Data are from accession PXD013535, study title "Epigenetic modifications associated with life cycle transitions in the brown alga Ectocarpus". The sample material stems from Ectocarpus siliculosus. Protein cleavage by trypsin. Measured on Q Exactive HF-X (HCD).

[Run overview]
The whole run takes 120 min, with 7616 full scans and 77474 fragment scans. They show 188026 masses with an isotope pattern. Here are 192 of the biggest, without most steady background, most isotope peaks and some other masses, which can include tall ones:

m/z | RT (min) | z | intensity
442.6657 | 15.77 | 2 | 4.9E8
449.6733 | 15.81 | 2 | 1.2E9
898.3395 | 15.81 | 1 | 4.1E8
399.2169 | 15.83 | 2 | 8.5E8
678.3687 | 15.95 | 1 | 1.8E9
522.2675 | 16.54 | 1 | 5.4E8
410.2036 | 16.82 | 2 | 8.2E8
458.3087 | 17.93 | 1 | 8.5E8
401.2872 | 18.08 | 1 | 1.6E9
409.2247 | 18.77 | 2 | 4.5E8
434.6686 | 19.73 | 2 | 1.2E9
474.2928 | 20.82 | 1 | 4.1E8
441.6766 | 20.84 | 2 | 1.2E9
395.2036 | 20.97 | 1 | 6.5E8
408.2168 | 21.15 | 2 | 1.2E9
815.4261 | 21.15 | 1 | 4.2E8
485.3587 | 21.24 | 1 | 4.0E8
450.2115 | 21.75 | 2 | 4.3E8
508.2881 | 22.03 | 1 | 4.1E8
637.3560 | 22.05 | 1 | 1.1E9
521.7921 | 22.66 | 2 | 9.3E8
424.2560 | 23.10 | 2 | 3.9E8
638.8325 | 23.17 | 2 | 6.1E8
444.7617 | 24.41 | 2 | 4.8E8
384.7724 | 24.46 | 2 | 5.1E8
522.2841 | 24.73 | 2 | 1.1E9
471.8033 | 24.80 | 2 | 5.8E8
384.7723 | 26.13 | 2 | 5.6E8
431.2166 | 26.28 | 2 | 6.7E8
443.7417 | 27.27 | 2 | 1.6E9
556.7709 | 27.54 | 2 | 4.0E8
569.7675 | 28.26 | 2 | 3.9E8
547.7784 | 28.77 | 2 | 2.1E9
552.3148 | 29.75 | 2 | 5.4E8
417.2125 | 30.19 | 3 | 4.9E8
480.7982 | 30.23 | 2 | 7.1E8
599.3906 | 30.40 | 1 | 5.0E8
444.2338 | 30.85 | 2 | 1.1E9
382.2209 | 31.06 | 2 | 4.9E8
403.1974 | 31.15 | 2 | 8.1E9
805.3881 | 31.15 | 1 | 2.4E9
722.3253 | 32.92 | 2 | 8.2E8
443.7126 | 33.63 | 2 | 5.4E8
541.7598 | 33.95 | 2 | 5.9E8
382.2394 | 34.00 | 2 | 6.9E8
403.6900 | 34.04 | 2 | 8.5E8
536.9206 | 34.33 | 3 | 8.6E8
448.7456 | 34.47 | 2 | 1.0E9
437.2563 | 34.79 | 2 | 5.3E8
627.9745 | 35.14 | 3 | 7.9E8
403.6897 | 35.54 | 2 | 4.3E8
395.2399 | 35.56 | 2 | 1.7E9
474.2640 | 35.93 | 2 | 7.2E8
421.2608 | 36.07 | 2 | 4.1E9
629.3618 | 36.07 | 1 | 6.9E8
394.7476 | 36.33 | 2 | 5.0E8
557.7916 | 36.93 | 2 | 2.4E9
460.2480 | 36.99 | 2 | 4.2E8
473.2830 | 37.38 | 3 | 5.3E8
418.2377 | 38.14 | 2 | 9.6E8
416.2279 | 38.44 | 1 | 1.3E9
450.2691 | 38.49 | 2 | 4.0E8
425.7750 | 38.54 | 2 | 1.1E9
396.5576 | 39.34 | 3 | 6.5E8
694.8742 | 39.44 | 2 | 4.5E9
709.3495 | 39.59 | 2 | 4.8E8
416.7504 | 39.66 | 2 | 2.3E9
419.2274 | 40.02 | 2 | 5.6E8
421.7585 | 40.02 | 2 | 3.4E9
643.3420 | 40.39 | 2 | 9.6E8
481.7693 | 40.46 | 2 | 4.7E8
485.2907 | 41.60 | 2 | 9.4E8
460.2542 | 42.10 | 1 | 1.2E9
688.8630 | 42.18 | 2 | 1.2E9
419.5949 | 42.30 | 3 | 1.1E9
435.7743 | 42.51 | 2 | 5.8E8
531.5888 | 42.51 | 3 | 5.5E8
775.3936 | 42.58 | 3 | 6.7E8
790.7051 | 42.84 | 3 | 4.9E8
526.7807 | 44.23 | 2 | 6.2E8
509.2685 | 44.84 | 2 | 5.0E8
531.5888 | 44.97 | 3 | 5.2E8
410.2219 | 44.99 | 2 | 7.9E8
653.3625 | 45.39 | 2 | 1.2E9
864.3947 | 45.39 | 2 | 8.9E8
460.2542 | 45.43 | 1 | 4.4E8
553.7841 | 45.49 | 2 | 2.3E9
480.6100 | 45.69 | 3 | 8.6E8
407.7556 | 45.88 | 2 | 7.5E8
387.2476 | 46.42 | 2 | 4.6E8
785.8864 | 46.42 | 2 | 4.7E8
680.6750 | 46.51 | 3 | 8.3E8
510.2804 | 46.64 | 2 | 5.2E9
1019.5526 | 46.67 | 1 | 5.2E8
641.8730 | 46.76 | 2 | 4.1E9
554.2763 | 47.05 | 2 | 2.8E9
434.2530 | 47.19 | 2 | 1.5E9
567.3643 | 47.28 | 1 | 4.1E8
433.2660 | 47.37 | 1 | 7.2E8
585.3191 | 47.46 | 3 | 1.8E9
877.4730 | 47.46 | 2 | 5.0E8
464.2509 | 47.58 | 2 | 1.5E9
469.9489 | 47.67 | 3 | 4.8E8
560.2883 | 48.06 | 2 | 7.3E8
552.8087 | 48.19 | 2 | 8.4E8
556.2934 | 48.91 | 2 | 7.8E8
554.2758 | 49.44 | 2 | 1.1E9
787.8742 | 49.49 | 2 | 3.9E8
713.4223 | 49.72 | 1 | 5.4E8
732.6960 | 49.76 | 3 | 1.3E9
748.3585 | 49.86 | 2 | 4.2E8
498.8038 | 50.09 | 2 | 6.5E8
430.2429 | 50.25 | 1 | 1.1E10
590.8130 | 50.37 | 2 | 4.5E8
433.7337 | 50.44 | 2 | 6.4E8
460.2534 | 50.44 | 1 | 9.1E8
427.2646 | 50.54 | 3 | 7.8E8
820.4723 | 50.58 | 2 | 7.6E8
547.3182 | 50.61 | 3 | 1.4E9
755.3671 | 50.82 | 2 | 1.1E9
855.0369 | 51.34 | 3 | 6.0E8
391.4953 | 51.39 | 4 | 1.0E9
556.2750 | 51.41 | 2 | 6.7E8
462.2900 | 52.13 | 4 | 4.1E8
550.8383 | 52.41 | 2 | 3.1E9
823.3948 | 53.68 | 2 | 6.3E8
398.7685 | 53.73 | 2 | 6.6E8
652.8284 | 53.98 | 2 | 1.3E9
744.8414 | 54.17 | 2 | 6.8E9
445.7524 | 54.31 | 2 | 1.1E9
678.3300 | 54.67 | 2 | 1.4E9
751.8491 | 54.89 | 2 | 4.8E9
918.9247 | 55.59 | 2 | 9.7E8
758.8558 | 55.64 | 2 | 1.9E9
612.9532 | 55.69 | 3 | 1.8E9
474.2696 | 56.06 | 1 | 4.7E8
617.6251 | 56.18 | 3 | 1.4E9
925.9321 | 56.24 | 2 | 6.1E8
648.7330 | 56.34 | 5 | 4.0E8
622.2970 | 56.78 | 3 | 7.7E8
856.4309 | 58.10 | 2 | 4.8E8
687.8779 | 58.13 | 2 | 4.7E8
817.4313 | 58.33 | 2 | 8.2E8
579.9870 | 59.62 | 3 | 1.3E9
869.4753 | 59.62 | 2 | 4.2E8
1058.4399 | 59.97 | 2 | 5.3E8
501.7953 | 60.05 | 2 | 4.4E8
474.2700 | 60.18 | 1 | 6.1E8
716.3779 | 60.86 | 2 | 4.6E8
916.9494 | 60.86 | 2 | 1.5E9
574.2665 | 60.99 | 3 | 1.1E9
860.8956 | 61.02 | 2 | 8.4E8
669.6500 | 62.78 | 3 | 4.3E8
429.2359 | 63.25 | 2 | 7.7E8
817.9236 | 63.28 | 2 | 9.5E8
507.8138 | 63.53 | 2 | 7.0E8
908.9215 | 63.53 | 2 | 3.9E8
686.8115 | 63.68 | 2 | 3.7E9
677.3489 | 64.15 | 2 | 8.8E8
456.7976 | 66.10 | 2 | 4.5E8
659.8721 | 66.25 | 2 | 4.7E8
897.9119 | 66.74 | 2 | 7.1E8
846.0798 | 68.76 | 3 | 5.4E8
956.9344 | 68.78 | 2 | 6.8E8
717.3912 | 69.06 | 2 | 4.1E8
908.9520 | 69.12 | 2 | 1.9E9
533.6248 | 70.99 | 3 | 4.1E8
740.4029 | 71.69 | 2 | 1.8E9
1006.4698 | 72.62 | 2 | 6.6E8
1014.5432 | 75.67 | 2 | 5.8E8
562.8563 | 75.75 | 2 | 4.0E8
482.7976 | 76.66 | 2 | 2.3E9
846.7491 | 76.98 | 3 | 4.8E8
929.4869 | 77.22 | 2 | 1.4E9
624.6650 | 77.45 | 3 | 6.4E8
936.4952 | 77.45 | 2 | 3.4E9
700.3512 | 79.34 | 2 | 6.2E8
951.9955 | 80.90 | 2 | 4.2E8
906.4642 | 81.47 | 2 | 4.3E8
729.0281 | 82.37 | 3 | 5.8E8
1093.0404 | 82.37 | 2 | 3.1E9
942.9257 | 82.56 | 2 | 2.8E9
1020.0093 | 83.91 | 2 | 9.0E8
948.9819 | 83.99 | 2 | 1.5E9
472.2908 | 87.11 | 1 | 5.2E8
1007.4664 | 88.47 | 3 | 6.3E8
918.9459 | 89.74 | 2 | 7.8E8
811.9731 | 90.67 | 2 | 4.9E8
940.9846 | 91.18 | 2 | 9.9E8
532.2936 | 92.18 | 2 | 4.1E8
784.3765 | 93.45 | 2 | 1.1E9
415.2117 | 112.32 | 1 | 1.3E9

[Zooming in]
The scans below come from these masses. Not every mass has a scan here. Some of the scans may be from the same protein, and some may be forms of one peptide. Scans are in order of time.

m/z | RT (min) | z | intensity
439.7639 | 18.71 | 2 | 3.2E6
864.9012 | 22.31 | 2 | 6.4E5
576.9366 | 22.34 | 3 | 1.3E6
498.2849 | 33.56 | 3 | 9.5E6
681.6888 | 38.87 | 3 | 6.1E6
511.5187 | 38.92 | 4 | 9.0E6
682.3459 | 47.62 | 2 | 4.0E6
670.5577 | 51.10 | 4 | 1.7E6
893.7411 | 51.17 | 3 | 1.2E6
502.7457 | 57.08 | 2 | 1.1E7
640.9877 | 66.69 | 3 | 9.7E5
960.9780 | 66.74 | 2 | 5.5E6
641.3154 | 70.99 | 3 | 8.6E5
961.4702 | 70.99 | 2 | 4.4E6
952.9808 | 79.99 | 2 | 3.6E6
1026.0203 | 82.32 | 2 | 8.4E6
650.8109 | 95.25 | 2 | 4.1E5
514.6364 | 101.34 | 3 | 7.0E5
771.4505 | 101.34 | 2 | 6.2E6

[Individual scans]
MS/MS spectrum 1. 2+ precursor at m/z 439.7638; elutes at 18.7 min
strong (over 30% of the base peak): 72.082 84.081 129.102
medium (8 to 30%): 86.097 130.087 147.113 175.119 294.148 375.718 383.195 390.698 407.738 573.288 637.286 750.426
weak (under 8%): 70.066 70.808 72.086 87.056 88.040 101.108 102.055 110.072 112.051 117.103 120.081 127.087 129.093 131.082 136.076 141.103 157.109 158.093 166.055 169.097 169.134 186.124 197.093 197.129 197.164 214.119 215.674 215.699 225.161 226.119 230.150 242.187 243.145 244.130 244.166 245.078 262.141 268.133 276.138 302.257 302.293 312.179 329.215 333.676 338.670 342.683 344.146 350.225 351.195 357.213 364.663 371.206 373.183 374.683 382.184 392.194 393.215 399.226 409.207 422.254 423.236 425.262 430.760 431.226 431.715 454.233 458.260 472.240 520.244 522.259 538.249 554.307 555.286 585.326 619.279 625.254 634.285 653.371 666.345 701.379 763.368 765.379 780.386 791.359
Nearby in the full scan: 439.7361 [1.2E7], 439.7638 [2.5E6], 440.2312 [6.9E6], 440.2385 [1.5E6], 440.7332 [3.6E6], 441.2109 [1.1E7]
Assigned peaks:
ion	m/z
imm(K-NH3)	84.081
imm(V)	72.082
imm(L/I)	86.097
y6	750.426
y1	175.119
y6^2	375.718
imm(P)	70.066
y4	554.307
y5	653.371
a1	101.108
imm(H)	110.072
precursor-H2O^2	430.760
y1-NH3	158.093
y3	425.262
y2	312.179
y1-H2O	157.109
imm(E)	102.055
Suggested sequence: KPVELHR
Conf.: high, 99%
Protein: Uncharacterized protein (Esi_0134_0019, D7FJI2)
Probable co-eluting peptide: LKDEVM(+15.99)K [z=2] - y1 147.113, b2 242.187, y2 294.148, b3 357.213, y3 393.215, y4 522.259, b5 585.326, y5 637.286, y6 765.379

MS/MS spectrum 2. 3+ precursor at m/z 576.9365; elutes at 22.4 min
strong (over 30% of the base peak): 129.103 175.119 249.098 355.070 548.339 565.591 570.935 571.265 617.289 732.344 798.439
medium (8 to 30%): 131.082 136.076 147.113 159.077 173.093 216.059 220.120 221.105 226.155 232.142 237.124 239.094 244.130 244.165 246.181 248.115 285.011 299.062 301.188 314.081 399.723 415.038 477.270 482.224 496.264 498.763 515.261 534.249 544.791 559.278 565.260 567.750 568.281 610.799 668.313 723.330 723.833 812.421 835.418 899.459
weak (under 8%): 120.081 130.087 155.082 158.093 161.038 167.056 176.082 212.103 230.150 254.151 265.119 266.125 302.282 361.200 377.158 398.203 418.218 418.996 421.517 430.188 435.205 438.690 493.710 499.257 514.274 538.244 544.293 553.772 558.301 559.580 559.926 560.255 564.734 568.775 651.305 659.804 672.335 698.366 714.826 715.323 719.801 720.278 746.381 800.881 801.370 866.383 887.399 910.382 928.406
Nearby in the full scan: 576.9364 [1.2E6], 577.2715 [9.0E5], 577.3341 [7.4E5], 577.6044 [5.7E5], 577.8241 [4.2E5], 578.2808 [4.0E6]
Assigned peaks:
ion	m/z
precursor-NH3^3	571.265
precursor-H2O^3	570.935
y11^2	732.344
y1	175.119
b2-NH3	249.098
y11-NH3^2	723.833
y7^2	496.264
y10^2	668.313
y9^2	610.799
b2-H2O	248.115
y12^3	534.249
y11-H2O^2	723.330
imm(Y)	136.076
y6	835.418
b2	266.125
imm(F)	120.081
y12^2	800.881
b3-NH3	377.158
y5	698.366
b6-H2O	720.278
b7-H2O^2	438.690
b11-NH3^2	719.801
y6^2	418.218
y1-NH3	158.093
y10-NH3^2	659.804
y8^2	553.772
b9-NH3^2	564.734
Suggested sequence: QHQDNDRHNYFVR
Conf.: high, 99%
Protein: Uncharacterized protein (Esi_0134_0019, D7FJI2)

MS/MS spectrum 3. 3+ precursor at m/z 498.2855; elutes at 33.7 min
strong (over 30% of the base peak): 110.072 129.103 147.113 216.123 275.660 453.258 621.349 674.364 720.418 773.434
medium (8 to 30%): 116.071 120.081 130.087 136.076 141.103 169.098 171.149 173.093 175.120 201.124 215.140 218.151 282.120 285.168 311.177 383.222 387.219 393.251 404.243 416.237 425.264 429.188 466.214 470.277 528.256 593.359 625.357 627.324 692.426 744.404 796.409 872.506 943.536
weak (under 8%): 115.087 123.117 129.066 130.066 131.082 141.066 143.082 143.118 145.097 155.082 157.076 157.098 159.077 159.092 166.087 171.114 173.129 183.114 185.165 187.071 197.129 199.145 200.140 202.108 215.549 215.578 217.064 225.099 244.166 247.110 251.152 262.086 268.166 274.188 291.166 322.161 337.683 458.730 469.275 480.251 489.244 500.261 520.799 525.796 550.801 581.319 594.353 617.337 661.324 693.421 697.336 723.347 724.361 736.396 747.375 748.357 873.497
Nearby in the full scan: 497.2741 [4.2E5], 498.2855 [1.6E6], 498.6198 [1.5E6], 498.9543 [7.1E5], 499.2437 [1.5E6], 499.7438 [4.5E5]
Assigned peaks:
ion	m/z
b5	453.258
b7	621.349
y6	674.364
y1-H2O	129.103
y7	773.434
y1	147.113
b6^2	275.660
b8	720.418
imm(H)	110.072
imm(F)	120.081
y1-NH3	130.087
a5	425.264
y8	872.506
a8	692.426
internal VV-CO	171.149
internal AP	169.098
b7^2	311.177
internal GSHF	429.188
internal AP-CO	141.103
b3	285.168
internal GSH	282.120
y9	943.536
y7^2	387.219
y3	393.251
internal VV	199.145
y5	617.337
internal AV-CO	143.118
y3^2	197.129
internal GA	129.066
y10^2	520.799
internal PAV	268.166
b12^2	550.801
internal VG	157.098
internal SH	225.099
y6^2	337.683
internal AV	171.114
Suggested sequence: RGAPAPAVVGSHFVK
Conf.: high, 99%
Protein: Uncharacterized protein (Esi_0134_0019, D7FJI2)

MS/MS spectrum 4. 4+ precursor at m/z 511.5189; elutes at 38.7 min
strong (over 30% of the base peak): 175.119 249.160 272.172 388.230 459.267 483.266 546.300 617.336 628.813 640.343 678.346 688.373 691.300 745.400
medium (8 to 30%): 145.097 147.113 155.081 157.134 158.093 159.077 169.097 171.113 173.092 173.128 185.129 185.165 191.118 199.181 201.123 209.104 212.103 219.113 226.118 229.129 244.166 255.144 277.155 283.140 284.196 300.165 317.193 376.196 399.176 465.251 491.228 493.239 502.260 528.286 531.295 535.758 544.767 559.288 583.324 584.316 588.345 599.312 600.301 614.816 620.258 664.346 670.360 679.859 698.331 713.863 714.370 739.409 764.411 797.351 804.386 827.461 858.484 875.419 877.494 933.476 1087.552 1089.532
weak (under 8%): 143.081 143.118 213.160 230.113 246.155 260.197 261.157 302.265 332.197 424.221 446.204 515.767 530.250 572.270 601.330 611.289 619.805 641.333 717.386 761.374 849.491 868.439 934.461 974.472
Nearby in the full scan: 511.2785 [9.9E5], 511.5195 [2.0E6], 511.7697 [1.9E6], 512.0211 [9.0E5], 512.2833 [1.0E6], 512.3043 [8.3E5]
Assigned peaks:
ion	m/z
y6	546.300
y4	388.230
b13^2	628.813
y7	617.336
y5	459.267
y1	175.119
y8	688.373
b14^2	678.346
y3	317.193
b3	212.103
a4	255.144
b2	155.081
b6	559.288
y8-H2O	670.360
b11^2	544.767
b4	283.140
a6	531.295
y10	858.484
internal PGA	226.118
b15^2+i	714.370
y1-NH3	158.093
y3-NH3	300.165
y2-NH3	229.129
b11-H2O^2	535.758
y6-H2O	528.286
b15^2	713.863
b13-H2O^2	619.805
b5	446.204
internal AAS	230.113
internal PHHAS	530.250
y2	246.155
Suggested sequence: GPGAYIPHHASPAVAASAAAAR
Conf.: high, 99%
Protein: Uncharacterized protein (Esi_0134_0019, D7FJI2)

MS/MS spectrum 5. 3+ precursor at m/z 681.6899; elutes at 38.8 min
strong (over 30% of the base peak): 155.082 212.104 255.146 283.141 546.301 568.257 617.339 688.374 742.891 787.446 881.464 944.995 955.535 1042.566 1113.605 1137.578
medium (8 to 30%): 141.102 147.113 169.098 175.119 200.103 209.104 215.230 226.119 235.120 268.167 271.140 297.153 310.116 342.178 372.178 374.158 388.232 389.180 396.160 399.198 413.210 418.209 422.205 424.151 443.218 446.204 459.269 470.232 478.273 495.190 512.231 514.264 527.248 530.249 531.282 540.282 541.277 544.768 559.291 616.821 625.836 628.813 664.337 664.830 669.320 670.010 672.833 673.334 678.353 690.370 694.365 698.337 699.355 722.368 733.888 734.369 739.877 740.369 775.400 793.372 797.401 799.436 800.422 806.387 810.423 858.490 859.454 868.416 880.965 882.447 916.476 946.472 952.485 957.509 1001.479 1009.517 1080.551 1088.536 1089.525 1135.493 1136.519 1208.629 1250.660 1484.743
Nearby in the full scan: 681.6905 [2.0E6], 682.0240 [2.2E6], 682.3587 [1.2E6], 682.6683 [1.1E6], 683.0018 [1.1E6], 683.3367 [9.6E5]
Same neutral mass as scan 4, at another charge and at about the same time. Shared peaks include that scan's b13^2, b14^2, y1, y4, y5, y6, y7 and y8.
Assigned peaks:
ion	m/z
y8	688.374
y16^2	742.891
y7	617.339
y11	955.535
y6	546.301
a4	255.146
y12	1042.566
y18^2+i	881.464
y13	1113.605
b3	212.104
b4	283.141
b2	155.082
y9	787.446
y20^2	944.995
b5	446.204
internal PH	235.120
y1	175.119
y14^2	625.836
internal PGA	226.119
y14	1250.660
b13^2	628.813
y18^2	880.965
a5	418.209
b6	559.291
y5	459.269
internal PA	169.098
y17^2	799.436
internal PHHAS	530.249
internal PHH	372.178
y4	388.232
y15^2	694.365
b6-H2O	541.277
b11	1088.536
internal PHHA	443.218
y16-H2O^2	733.888
internal HA	209.104
b14^2	678.353
y19^2	916.476
internal PGAY	389.180
internal PA-CO	141.102
b11^2	544.768
internal PAV	268.167
y11^2	478.273
Suggested sequence: GPGAYIPHHASPAVAASAAAAR
Conf.: high, 99%
Protein: Uncharacterized protein (Esi_0134_0019, D7FJI2)

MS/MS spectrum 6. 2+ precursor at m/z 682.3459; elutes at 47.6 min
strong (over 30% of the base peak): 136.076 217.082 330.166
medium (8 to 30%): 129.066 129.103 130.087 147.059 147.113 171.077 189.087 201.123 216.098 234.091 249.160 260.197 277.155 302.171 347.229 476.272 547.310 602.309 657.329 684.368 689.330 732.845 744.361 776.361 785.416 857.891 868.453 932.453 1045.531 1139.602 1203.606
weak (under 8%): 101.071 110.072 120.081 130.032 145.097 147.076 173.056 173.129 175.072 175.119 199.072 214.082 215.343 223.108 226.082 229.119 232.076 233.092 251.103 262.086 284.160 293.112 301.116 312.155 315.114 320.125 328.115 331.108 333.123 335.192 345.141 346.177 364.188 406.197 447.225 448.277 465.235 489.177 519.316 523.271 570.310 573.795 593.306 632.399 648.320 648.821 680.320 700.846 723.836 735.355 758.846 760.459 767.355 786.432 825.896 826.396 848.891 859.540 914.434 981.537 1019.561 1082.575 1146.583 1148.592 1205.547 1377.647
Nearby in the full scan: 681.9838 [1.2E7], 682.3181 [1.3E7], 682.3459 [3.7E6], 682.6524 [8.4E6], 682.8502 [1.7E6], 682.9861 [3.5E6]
Assigned peaks:
ion	m/z
y1	147.113
y1-H2O	129.103
y1-NH3	130.087
b2	216.098
y5	519.316
y3	335.192
y7	760.459
b3	345.141
y9	1019.561
y10	1148.592
b2-NH3	199.072
y6	632.399
b3-NH3	328.115
y4	448.277
imm(Q)	101.071
Suggested sequence: TNEC(+57.02)VQIALSTK
Conf.: fairly high, 90%
Protein: Uncharacterized protein (Esi_0134_0019, D7FJI2)

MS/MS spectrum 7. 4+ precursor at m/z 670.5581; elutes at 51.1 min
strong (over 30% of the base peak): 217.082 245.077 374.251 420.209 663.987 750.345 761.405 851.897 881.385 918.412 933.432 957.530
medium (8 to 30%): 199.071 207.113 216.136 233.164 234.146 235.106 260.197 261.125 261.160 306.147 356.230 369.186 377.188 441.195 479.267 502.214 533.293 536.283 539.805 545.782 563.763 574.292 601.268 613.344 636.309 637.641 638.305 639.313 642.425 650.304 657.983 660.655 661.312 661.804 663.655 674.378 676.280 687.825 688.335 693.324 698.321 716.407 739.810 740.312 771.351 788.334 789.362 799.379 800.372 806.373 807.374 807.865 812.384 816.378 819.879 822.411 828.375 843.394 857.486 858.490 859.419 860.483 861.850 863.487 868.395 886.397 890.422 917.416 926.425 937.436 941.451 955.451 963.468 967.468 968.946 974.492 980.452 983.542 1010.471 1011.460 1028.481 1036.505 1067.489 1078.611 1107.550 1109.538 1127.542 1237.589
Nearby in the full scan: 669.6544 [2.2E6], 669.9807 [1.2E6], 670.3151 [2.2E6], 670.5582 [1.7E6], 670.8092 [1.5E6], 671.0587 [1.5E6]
Assigned peaks:
ion	m/z
a2	217.082
y7	761.405
b2	245.077
y9	957.530
y2	260.197
y22^3	812.384
y6	674.378
b14-H2O^2	788.334
y9^2	479.267
b15^2	861.850
y8	860.483
y18^2	963.468
y16^2	859.419
Suggested sequence: DESTFC(+71.04)HASGTKEEEPVSGLEDIK
Conf.: very low, 35%
Protein: Uncharacterized protein (Esi_0134_0019, D7FJI2), if the peptide is right

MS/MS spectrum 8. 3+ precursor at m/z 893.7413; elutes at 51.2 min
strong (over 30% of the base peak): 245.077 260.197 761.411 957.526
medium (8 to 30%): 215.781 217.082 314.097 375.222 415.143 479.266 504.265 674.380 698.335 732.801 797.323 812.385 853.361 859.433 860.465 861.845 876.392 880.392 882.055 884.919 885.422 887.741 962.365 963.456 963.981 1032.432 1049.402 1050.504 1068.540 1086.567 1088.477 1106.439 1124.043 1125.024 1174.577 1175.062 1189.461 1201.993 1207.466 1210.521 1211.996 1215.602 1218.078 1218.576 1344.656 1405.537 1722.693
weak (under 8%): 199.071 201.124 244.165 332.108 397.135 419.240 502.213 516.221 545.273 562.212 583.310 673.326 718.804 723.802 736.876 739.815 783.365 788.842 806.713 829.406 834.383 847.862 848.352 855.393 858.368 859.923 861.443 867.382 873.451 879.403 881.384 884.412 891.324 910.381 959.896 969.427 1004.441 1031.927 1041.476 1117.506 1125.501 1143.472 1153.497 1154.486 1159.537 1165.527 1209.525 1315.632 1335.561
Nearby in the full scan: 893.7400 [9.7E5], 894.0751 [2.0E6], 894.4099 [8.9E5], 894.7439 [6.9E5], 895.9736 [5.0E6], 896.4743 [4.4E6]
Assigned peaks:
ion	m/z
y9	957.526
y2	260.197
b2	245.077
y7	761.411
b15^2	861.845
a2	217.082
b22^2	1210.521
y19^2	1050.504
y11	1215.602
y10	1086.567
y22^2+i	1218.576
b4-H2O	415.143
y12	1344.656
y20^2	1124.043
b14^2	797.323
y6	674.380
y22^3	812.385
y9^2	479.266
b13^2	732.801
precursor-H2O^3	887.741
b11	1207.466
b15	1722.693
b11-H2O	1189.461
y4	504.265
y8	860.465
b8	962.365
b20^2	1088.477
y21^2	1174.577
y16^2	859.433
b9	1049.402
y22^2	1218.078
y3	375.222
b3-H2O	314.097
b19^2+i	1032.432
b10	1106.439
b22-NH3^2	1201.993
y10-H2O	1068.540
b5-H2O	562.212
b16^2	910.381
b17^2	959.896
b13-H2O^2	723.802
y23^3	855.393
b12	1335.561
b7	891.324
b3	332.108
y13^2	736.876
internal PVSGLE	583.310
y19-H2O^2	1041.476
b19^2	1031.927
Suggested sequence: DESTFC(+71.04)HASGTKEEEPVSGLEDIK
Conf.: medium, 70%
Protein: Uncharacterized protein (Esi_0134_0019, D7FJI2), if the peptide is right

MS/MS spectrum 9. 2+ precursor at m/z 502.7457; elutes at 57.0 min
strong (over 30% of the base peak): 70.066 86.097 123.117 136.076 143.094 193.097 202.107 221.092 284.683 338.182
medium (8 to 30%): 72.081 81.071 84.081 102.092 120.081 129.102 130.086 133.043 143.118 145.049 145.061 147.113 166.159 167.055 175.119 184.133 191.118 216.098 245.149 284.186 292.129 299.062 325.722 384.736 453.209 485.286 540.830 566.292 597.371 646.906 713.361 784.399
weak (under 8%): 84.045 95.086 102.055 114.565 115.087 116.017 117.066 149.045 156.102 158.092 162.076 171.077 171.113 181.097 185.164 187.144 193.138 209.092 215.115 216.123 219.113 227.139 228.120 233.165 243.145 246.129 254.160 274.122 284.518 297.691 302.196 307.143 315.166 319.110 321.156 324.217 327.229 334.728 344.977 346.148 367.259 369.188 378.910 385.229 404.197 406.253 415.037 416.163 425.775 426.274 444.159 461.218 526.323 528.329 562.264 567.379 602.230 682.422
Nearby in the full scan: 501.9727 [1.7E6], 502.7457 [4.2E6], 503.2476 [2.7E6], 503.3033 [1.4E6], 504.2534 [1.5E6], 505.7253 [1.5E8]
Assigned peaks:
ion	m/z
a2	193.097
y2	338.182
b2	221.092
imm(Y)	136.076
imm(L/I)	86.097
imm(F)	120.081
y6	784.399
b3	292.129
y1	175.119
y5	713.361
y4	566.292
y3	453.209
b3-H2O	274.122
y2-NH3	321.156
y1-NH3	158.092
Suggested sequence: GYAFIDYR
Conf.: high, 99%
Protein: Uncharacterized protein (Esi_0134_0019, D7FJI2)

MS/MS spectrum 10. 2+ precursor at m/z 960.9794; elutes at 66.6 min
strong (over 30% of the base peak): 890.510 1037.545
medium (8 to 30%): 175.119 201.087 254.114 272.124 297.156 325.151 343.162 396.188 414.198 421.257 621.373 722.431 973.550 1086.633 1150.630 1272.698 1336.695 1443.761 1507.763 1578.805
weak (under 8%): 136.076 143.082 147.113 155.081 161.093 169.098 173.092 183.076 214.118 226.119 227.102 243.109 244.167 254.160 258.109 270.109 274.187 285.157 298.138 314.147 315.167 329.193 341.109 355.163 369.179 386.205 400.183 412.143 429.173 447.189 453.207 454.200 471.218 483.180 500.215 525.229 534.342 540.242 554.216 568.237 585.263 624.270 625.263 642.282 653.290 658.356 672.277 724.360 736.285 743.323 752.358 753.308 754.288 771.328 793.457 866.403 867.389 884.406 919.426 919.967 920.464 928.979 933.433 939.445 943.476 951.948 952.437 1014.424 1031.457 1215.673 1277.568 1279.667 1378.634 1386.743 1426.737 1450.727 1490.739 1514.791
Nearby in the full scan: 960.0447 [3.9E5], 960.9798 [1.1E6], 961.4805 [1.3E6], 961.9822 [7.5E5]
Assigned peaks:
ion	m/z
y8	890.510
y9	1037.545
b3	272.124
b4	343.162
b4-H2O	325.151
y14	1507.763
y10	1150.630
y9-CH4SO	973.550
y1	175.119
y14-CH4SO	1443.761
y10-CH4SO	1086.633
y5	621.373
y12	1336.695
b2	201.087
b3-H2O	254.114
y3	421.257
b5-H2O	396.188
y12-CH4SO	1272.698
b5	414.198
y15	1578.805
y15-CH4SO	1514.791
internal AAA	214.118
y13	1450.727
y11	1279.667
y2	274.187
internal AA	143.082
b8-H2O	624.270
y13-CH4SO	1386.743
a2	173.092
b7-NH3	568.237
a5	386.205
b8-NH3	625.263
b9	771.328
y4	534.342
b6-H2O	453.207
b6	471.218
a4	315.167
y7	793.457
y11-CH4SO	1215.673
internal AAAA	285.157
precursor-CH4SO^2	928.979
b10	884.406
y14-NH3	1490.739
internal PA	169.098
b2-H2O	183.076
b7	585.263
b8	642.282
b11-NH3	1014.424
b10-NH3	867.389
internal AGN	243.109
b10-H2O	866.403
b11	1031.457
internal AAGN	314.147
internal GEIM(+15.99)	447.189
Suggested sequence: EAAAAGNGEIM(+15.99)PATSLFVR
Conf.: high, 99%
Protein: Uncharacterized protein (Esi_0134_0019, D7FJI2)

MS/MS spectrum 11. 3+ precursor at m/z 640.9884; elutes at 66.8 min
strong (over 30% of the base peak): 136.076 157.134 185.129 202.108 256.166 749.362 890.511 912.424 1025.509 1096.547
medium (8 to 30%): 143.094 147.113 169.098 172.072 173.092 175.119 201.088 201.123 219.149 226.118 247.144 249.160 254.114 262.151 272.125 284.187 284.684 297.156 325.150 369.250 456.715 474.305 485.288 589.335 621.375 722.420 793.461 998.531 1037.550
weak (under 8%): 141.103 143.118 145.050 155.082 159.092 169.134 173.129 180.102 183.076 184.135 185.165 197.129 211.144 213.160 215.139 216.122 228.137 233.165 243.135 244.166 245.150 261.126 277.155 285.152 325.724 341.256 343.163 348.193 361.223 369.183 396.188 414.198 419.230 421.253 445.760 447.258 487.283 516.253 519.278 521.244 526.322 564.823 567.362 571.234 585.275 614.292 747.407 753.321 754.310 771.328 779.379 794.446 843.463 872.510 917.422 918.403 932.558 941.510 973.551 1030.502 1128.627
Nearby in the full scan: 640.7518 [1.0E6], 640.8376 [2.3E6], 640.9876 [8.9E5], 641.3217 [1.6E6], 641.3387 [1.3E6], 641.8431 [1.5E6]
Same neutral mass as scan 10, in a different charge state and at about the same time. Shared peaks include scan 10's b5, b9, y1, y3, y5, y7, y8 and y9.
Assigned peaks:
ion	m/z
y8	890.511
y6	722.420
y1	175.119
b4-H2O	325.150
b2	201.088
b3-H2O	254.114
b3	272.125
a2	173.092
y5	621.375
y7	793.461
y9	1037.550
y9-CH4SO	973.551
y8^2	445.760
b9	771.328
y8-H2O	872.510
b5-H2O	396.188
b5	414.198
b4	343.163
b2-H2O	183.076
y9^2	519.278
b9-NH3	754.310
b9-H2O	753.321
y3	421.253
Suggested sequence: EAAAAGNGEIM(+15.99)PATSLFVR
Conf.: high, 99%
Protein: Uncharacterized protein (Esi_0134_0019, D7FJI2)

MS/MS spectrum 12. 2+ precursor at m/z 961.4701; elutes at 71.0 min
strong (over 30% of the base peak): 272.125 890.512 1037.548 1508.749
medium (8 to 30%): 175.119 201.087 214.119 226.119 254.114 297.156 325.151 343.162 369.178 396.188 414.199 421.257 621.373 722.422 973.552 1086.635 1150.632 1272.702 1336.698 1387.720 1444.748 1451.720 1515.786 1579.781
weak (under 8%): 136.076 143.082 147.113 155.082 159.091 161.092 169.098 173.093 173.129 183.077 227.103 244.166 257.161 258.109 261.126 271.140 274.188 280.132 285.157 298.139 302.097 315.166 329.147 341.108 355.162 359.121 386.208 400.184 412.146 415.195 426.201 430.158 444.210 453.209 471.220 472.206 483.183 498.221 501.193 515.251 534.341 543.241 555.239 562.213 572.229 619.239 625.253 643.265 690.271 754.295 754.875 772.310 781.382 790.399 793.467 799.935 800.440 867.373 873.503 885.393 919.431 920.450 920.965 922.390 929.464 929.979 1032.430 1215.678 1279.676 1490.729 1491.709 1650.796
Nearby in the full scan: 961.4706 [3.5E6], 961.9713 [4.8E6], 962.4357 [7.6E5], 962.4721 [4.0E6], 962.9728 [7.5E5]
Compared with scan 10, this peptide measures about 0.98 Da heavier. Recurring here: that scan's y3, y4, y5, y8, y9, y10, y11 and y12. Moved by the same mass: that scan's b8 to 643.265, b9 to 772.310, b10 to 885.393, b11 to 1032.430, y13 to 1451.720.
Assigned peaks:
ion	m/z
y8	890.512
b3	272.125
y9	1037.548
y14	1508.749
b4	343.162
b4-H2O	325.151
y14-CH4SO	1444.748
b2	201.087
b3-H2O	254.114
y10	1150.632
y9-CH4SO	973.552
y1	175.119
y5	621.373
y15	1579.781
y3	421.257
y13	1451.720
y10-CH4SO	1086.635
b5-H2O	396.188
y6	722.422
b5	414.199
y12	1336.698
y15-CH4SO	1515.786
internal AAA	214.119
y13-CH4SO	1387.720
y12-CH4SO	1272.702
internal AA	143.082
b9	772.310
internal AAAA	285.157
y2	274.188
y14^2	754.875
a4	315.166
a2	173.093
internal GN(+0.98)GE	359.121
y11	1279.676
y11-CH4SO	1215.678
b6-H2O	453.209
b9-H2O	754.295
y4	534.341
internal PA	169.098
b6	471.220
b2-H2O	183.077
b10	885.393
y15^2	790.399
internal AAAG	271.140
b8	643.265
internal N(+0.98)GE	302.097
y15-H2O^2	781.382
internal IM(+15.99)	261.126
b8-H2O	625.253
y14-H2O	1490.729
b11	1032.430
y14-NH3	1491.709
y2-NH3	257.161
Suggested sequence: EAAAAGN(+0.98)GEIM(+15.99)PATSLFVR
Conf.: high, 99%
Protein: Uncharacterized protein (Esi_0134_0019, D7FJI2)

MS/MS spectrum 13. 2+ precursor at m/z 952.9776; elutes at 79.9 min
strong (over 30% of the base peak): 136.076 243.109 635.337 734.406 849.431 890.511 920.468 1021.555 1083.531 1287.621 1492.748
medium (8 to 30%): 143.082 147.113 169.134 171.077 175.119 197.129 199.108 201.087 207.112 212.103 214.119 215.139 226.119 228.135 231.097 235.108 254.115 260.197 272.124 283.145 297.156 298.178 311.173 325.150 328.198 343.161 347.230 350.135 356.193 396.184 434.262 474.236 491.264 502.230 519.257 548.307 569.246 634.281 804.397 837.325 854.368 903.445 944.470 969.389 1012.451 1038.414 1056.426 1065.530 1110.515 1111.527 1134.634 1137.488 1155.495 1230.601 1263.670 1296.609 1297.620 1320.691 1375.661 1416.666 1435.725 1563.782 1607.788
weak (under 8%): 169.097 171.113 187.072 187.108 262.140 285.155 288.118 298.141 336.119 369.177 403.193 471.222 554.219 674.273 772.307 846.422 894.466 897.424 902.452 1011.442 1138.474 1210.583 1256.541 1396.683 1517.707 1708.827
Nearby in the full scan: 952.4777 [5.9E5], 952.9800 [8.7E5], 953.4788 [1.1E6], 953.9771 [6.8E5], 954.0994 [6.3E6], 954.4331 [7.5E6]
Compared with scan 11, this peptide measures about 16.00 Da lighter. Shared peaks include scan 11's b2, b3, b4, y1 and y8. Moved by the same mass: scan 11's y9 to 1021.555.
Assigned peaks:
ion	m/z
y8	890.511
y9	1021.555
b3	272.124
b3-H2O	254.115
b4	343.161
y10	1134.634
b4-H2O	325.150
y1	175.119
y12	1320.691
b2	201.087
precursor-NH3^2	944.470
y11	1263.670
b5-H2O	396.184
b6	471.222
Suggested sequence: EAAAAGNGEIMPATSLFVR
Conf.: high, 99%
Protein: Uncharacterized protein (Esi_0134_0019, D7FJI2)

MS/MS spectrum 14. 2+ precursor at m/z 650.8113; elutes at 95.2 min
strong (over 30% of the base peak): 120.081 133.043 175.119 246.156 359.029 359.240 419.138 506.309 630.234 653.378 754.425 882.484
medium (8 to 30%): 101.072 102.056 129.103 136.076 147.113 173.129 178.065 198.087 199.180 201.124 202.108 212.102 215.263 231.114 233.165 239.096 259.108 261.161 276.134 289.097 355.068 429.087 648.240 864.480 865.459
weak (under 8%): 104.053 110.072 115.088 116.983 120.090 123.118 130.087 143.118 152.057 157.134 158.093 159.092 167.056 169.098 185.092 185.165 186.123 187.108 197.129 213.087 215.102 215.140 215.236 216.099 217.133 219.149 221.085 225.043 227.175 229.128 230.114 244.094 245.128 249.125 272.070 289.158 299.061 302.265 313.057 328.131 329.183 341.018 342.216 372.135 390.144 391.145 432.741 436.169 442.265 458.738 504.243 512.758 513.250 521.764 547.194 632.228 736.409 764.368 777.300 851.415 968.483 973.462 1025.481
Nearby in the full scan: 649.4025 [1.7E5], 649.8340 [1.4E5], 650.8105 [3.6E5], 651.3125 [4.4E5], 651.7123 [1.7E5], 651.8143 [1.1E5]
Assigned peaks:
ion	m/z
imm(C(cam))	133.043
y6	754.425
y4	506.309
imm(F)	120.081
y5	653.378
y1	175.119
b3	419.138
y2	246.156
y3	359.240
b5-H2O	630.234
y7	882.484
a2	231.114
internal C(+57.02)Q	289.097
y7-NH3	865.459
b2	259.108
b5	648.240
internal QT-H2O	212.102
internal FL-CO	233.165
y7-H2O	864.480
imm(Q)	101.072
internal FL	261.161
y8-NH3^2	513.250
y8-H2O^2	512.758
y7-H2O^2	432.741
internal QT	230.114
internal FC(+57.02)Q	436.169
internal C(+57.02)QT-H2O	372.135
internal TF	249.125
b6-H2O	777.300
y1-NH3	158.093
b4	547.194
a3	391.145
y6-H2O	736.409
internal C(+57.02)QT	390.144
y3-NH3	342.216
y8-NH3	1025.481
y2-NH3	229.128
y8^2	521.764
Suggested sequence: (-17.03)-QFC(+57.02)QTFFLAR
Conf.: high, 99%
Protein: Uncharacterized protein (Esi_0134_0019, D7FJI2)
Probable co-eluting peptide: AGSLIIFIVDASGSM(+15.99)ALNR [z=3] - b3 216.099, b4 329.183, b5 442.265, y7 764.368

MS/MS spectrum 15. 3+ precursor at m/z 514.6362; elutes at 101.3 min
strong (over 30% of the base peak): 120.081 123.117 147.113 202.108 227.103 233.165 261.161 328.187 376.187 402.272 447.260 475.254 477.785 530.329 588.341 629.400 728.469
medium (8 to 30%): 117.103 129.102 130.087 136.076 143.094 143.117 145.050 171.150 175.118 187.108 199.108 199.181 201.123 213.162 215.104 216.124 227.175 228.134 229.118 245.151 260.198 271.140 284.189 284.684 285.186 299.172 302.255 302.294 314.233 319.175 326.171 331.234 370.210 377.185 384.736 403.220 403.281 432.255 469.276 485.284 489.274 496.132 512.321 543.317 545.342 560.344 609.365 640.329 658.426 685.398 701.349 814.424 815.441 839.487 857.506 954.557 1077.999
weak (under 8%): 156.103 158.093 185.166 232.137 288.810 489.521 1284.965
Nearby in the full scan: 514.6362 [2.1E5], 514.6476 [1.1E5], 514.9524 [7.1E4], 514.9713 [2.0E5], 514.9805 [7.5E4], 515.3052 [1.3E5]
Assigned peaks:
ion	m/z
imm(F)	120.081
b3	376.187
y6	629.400
internal PE	227.103
y5	530.329
b4	475.254
y9^2	477.785
a2	233.165
y7	728.469
b5	588.341
y1	147.113
a4	447.260
y4	402.272
b2	261.161
internal LDV	328.187
y1-H2O	129.102
internal DV	215.104
internal PE-CO	199.108
internal DV-CO	187.108
y9	954.557
internal VQAA	370.210
y8	857.506
y9-NH3^2	469.276
a5	560.344
internal PEV	326.171
y2	260.198
internal VQ	228.134
y3	331.234
internal VQA	299.172
b6	685.398
internal LD	229.118
internal QAA	271.140
internal LD-CO	201.123
internal VL	213.162
y1-NH3	130.087
internal VL-CO	185.166
Suggested sequence: FLDVLPEVVQAALK
Conf.: high, 99%
Protein: Uncharacterized protein (Esi_0134_0019, D7FJI2)

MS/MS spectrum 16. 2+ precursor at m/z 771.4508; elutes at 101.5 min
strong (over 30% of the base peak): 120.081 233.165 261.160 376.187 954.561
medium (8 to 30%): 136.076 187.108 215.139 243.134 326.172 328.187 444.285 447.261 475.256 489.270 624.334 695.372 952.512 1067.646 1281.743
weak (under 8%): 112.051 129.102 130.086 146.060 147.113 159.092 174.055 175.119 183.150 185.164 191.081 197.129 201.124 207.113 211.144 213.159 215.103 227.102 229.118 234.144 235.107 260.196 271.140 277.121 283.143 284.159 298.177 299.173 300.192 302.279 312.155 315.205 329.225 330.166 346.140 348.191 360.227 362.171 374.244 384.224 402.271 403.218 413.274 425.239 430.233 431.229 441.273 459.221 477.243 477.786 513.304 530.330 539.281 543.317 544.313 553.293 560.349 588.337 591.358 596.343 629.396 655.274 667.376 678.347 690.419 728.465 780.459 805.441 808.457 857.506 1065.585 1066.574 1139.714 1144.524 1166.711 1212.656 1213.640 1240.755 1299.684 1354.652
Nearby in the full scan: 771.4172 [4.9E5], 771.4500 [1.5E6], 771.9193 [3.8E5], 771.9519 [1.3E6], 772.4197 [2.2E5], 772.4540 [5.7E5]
Same neutral mass as scan 15, at another charge and at about the same time. Recurring here: scan 15's y2, y4, y5, y6, y7, y8, y9 and y9^2.
Assigned peaks:
ion	m/z
y9	954.561
b3	376.187
a2	233.165
imm(F)	120.081
b2	261.160
internal LDV	328.187
a4	447.261
b4	475.256
y10	1067.646
y12	1281.743
internal PEV	326.172
internal DV-CO	187.108
internal PEVVQA	624.334
y5	530.330
y9^2	477.786
internal DV	215.103
y4	402.271
y6	629.396
internal DVLP	425.239
internal LP-CO	183.150
y7	728.465
internal LDVL	441.273
internal LD	229.118
y1-H2O	129.102
internal PE	227.102
y11	1166.711
internal VL	213.159
b5	588.337
y8	857.506
y1	147.113
y5-NH3	513.304
internal VL-CO	185.164
a3	348.191
internal LP	211.144
b6-H2O	667.376
y1-NH3	130.086
y2	260.196
internal QAAL	384.224
internal LD-CO	201.124
internal QAA	271.140
internal VQA	299.173
Suggested sequence: FLDVLPEVVQAALK
Conf.: high, 99%
Protein: Uncharacterized protein (Esi_0134_0019, D7FJI2)
Probable co-eluting peptide: LESFIFDVFPLSK [z=2] - y2 234.144, b2 243.134, b3 330.166, y6 690.419, y7 805.441, y8 952.512

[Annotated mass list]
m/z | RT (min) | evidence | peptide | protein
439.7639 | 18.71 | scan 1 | KPVELHR | Uncharacterized protein (D7FJI2)
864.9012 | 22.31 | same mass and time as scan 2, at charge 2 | QHQDNDRHNYFVR | Uncharacterized protein (D7FJI2)
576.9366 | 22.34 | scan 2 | QHQDNDRHNYFVR | Uncharacterized protein (D7FJI2)
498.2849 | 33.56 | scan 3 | RGAPAPAVVGSHFVK | Uncharacterized protein (D7FJI2)
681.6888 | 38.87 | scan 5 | GPGAYIPHHASPAVAASAAAAR | Uncharacterized protein (D7FJI2)
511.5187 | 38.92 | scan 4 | GPGAYIPHHASPAVAASAAAAR | Uncharacterized protein (D7FJI2)
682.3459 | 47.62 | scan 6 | TNEC(+57.02)VQIALSTK | Uncharacterized protein (D7FJI2)
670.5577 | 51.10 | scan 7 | DESTFC(+71.04)HASGTKEEEPVSGLEDIK (only a guess) | Uncharacterized protein (D7FJI2), if the peptide is right
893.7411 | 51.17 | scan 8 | DESTFC(+71.04)HASGTKEEEPVSGLEDIK (uncertain) | Uncharacterized protein (D7FJI2), if the peptide is right
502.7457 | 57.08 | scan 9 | GYAFIDYR | Uncharacterized protein (D7FJI2)
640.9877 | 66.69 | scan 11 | EAAAAGNGEIM(+15.99)PATSLFVR | Uncharacterized protein (D7FJI2)
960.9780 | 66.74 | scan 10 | EAAAAGNGEIM(+15.99)PATSLFVR | Uncharacterized protein (D7FJI2)
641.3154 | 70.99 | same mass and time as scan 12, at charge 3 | EAAAAGN(+0.98)GEIM(+15.99)PATSLFVR | Uncharacterized protein (D7FJI2)
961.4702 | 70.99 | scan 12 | EAAAAGN(+0.98)GEIM(+15.99)PATSLFVR | Uncharacterized protein (D7FJI2)
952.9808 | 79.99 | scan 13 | EAAAAGNGEIMPATSLFVR | Uncharacterized protein (D7FJI2)
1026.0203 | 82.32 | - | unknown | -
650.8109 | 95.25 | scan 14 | (-17.03)-QFC(+57.02)QTFFLAR | Uncharacterized protein (D7FJI2)
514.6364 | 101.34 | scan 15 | FLDVLPEVVQAALK | Uncharacterized protein (D7FJI2)
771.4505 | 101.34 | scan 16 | FLDVLPEVVQAALK | Uncharacterized protein (D7FJI2)

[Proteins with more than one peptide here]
- Scans 1, 2, 3, 4, 5, 6, 9, 10, 11, 12, 13, 14, 15 and 16: 9 peptides of Uncharacterized protein (Esi_0134_0019, D7FJI2). These scans cover residues 5-19, 29-35, 109-131, 137-150, 411-451 and 482-501 of its 580 residues. Scans 7 and 8 may belong here too.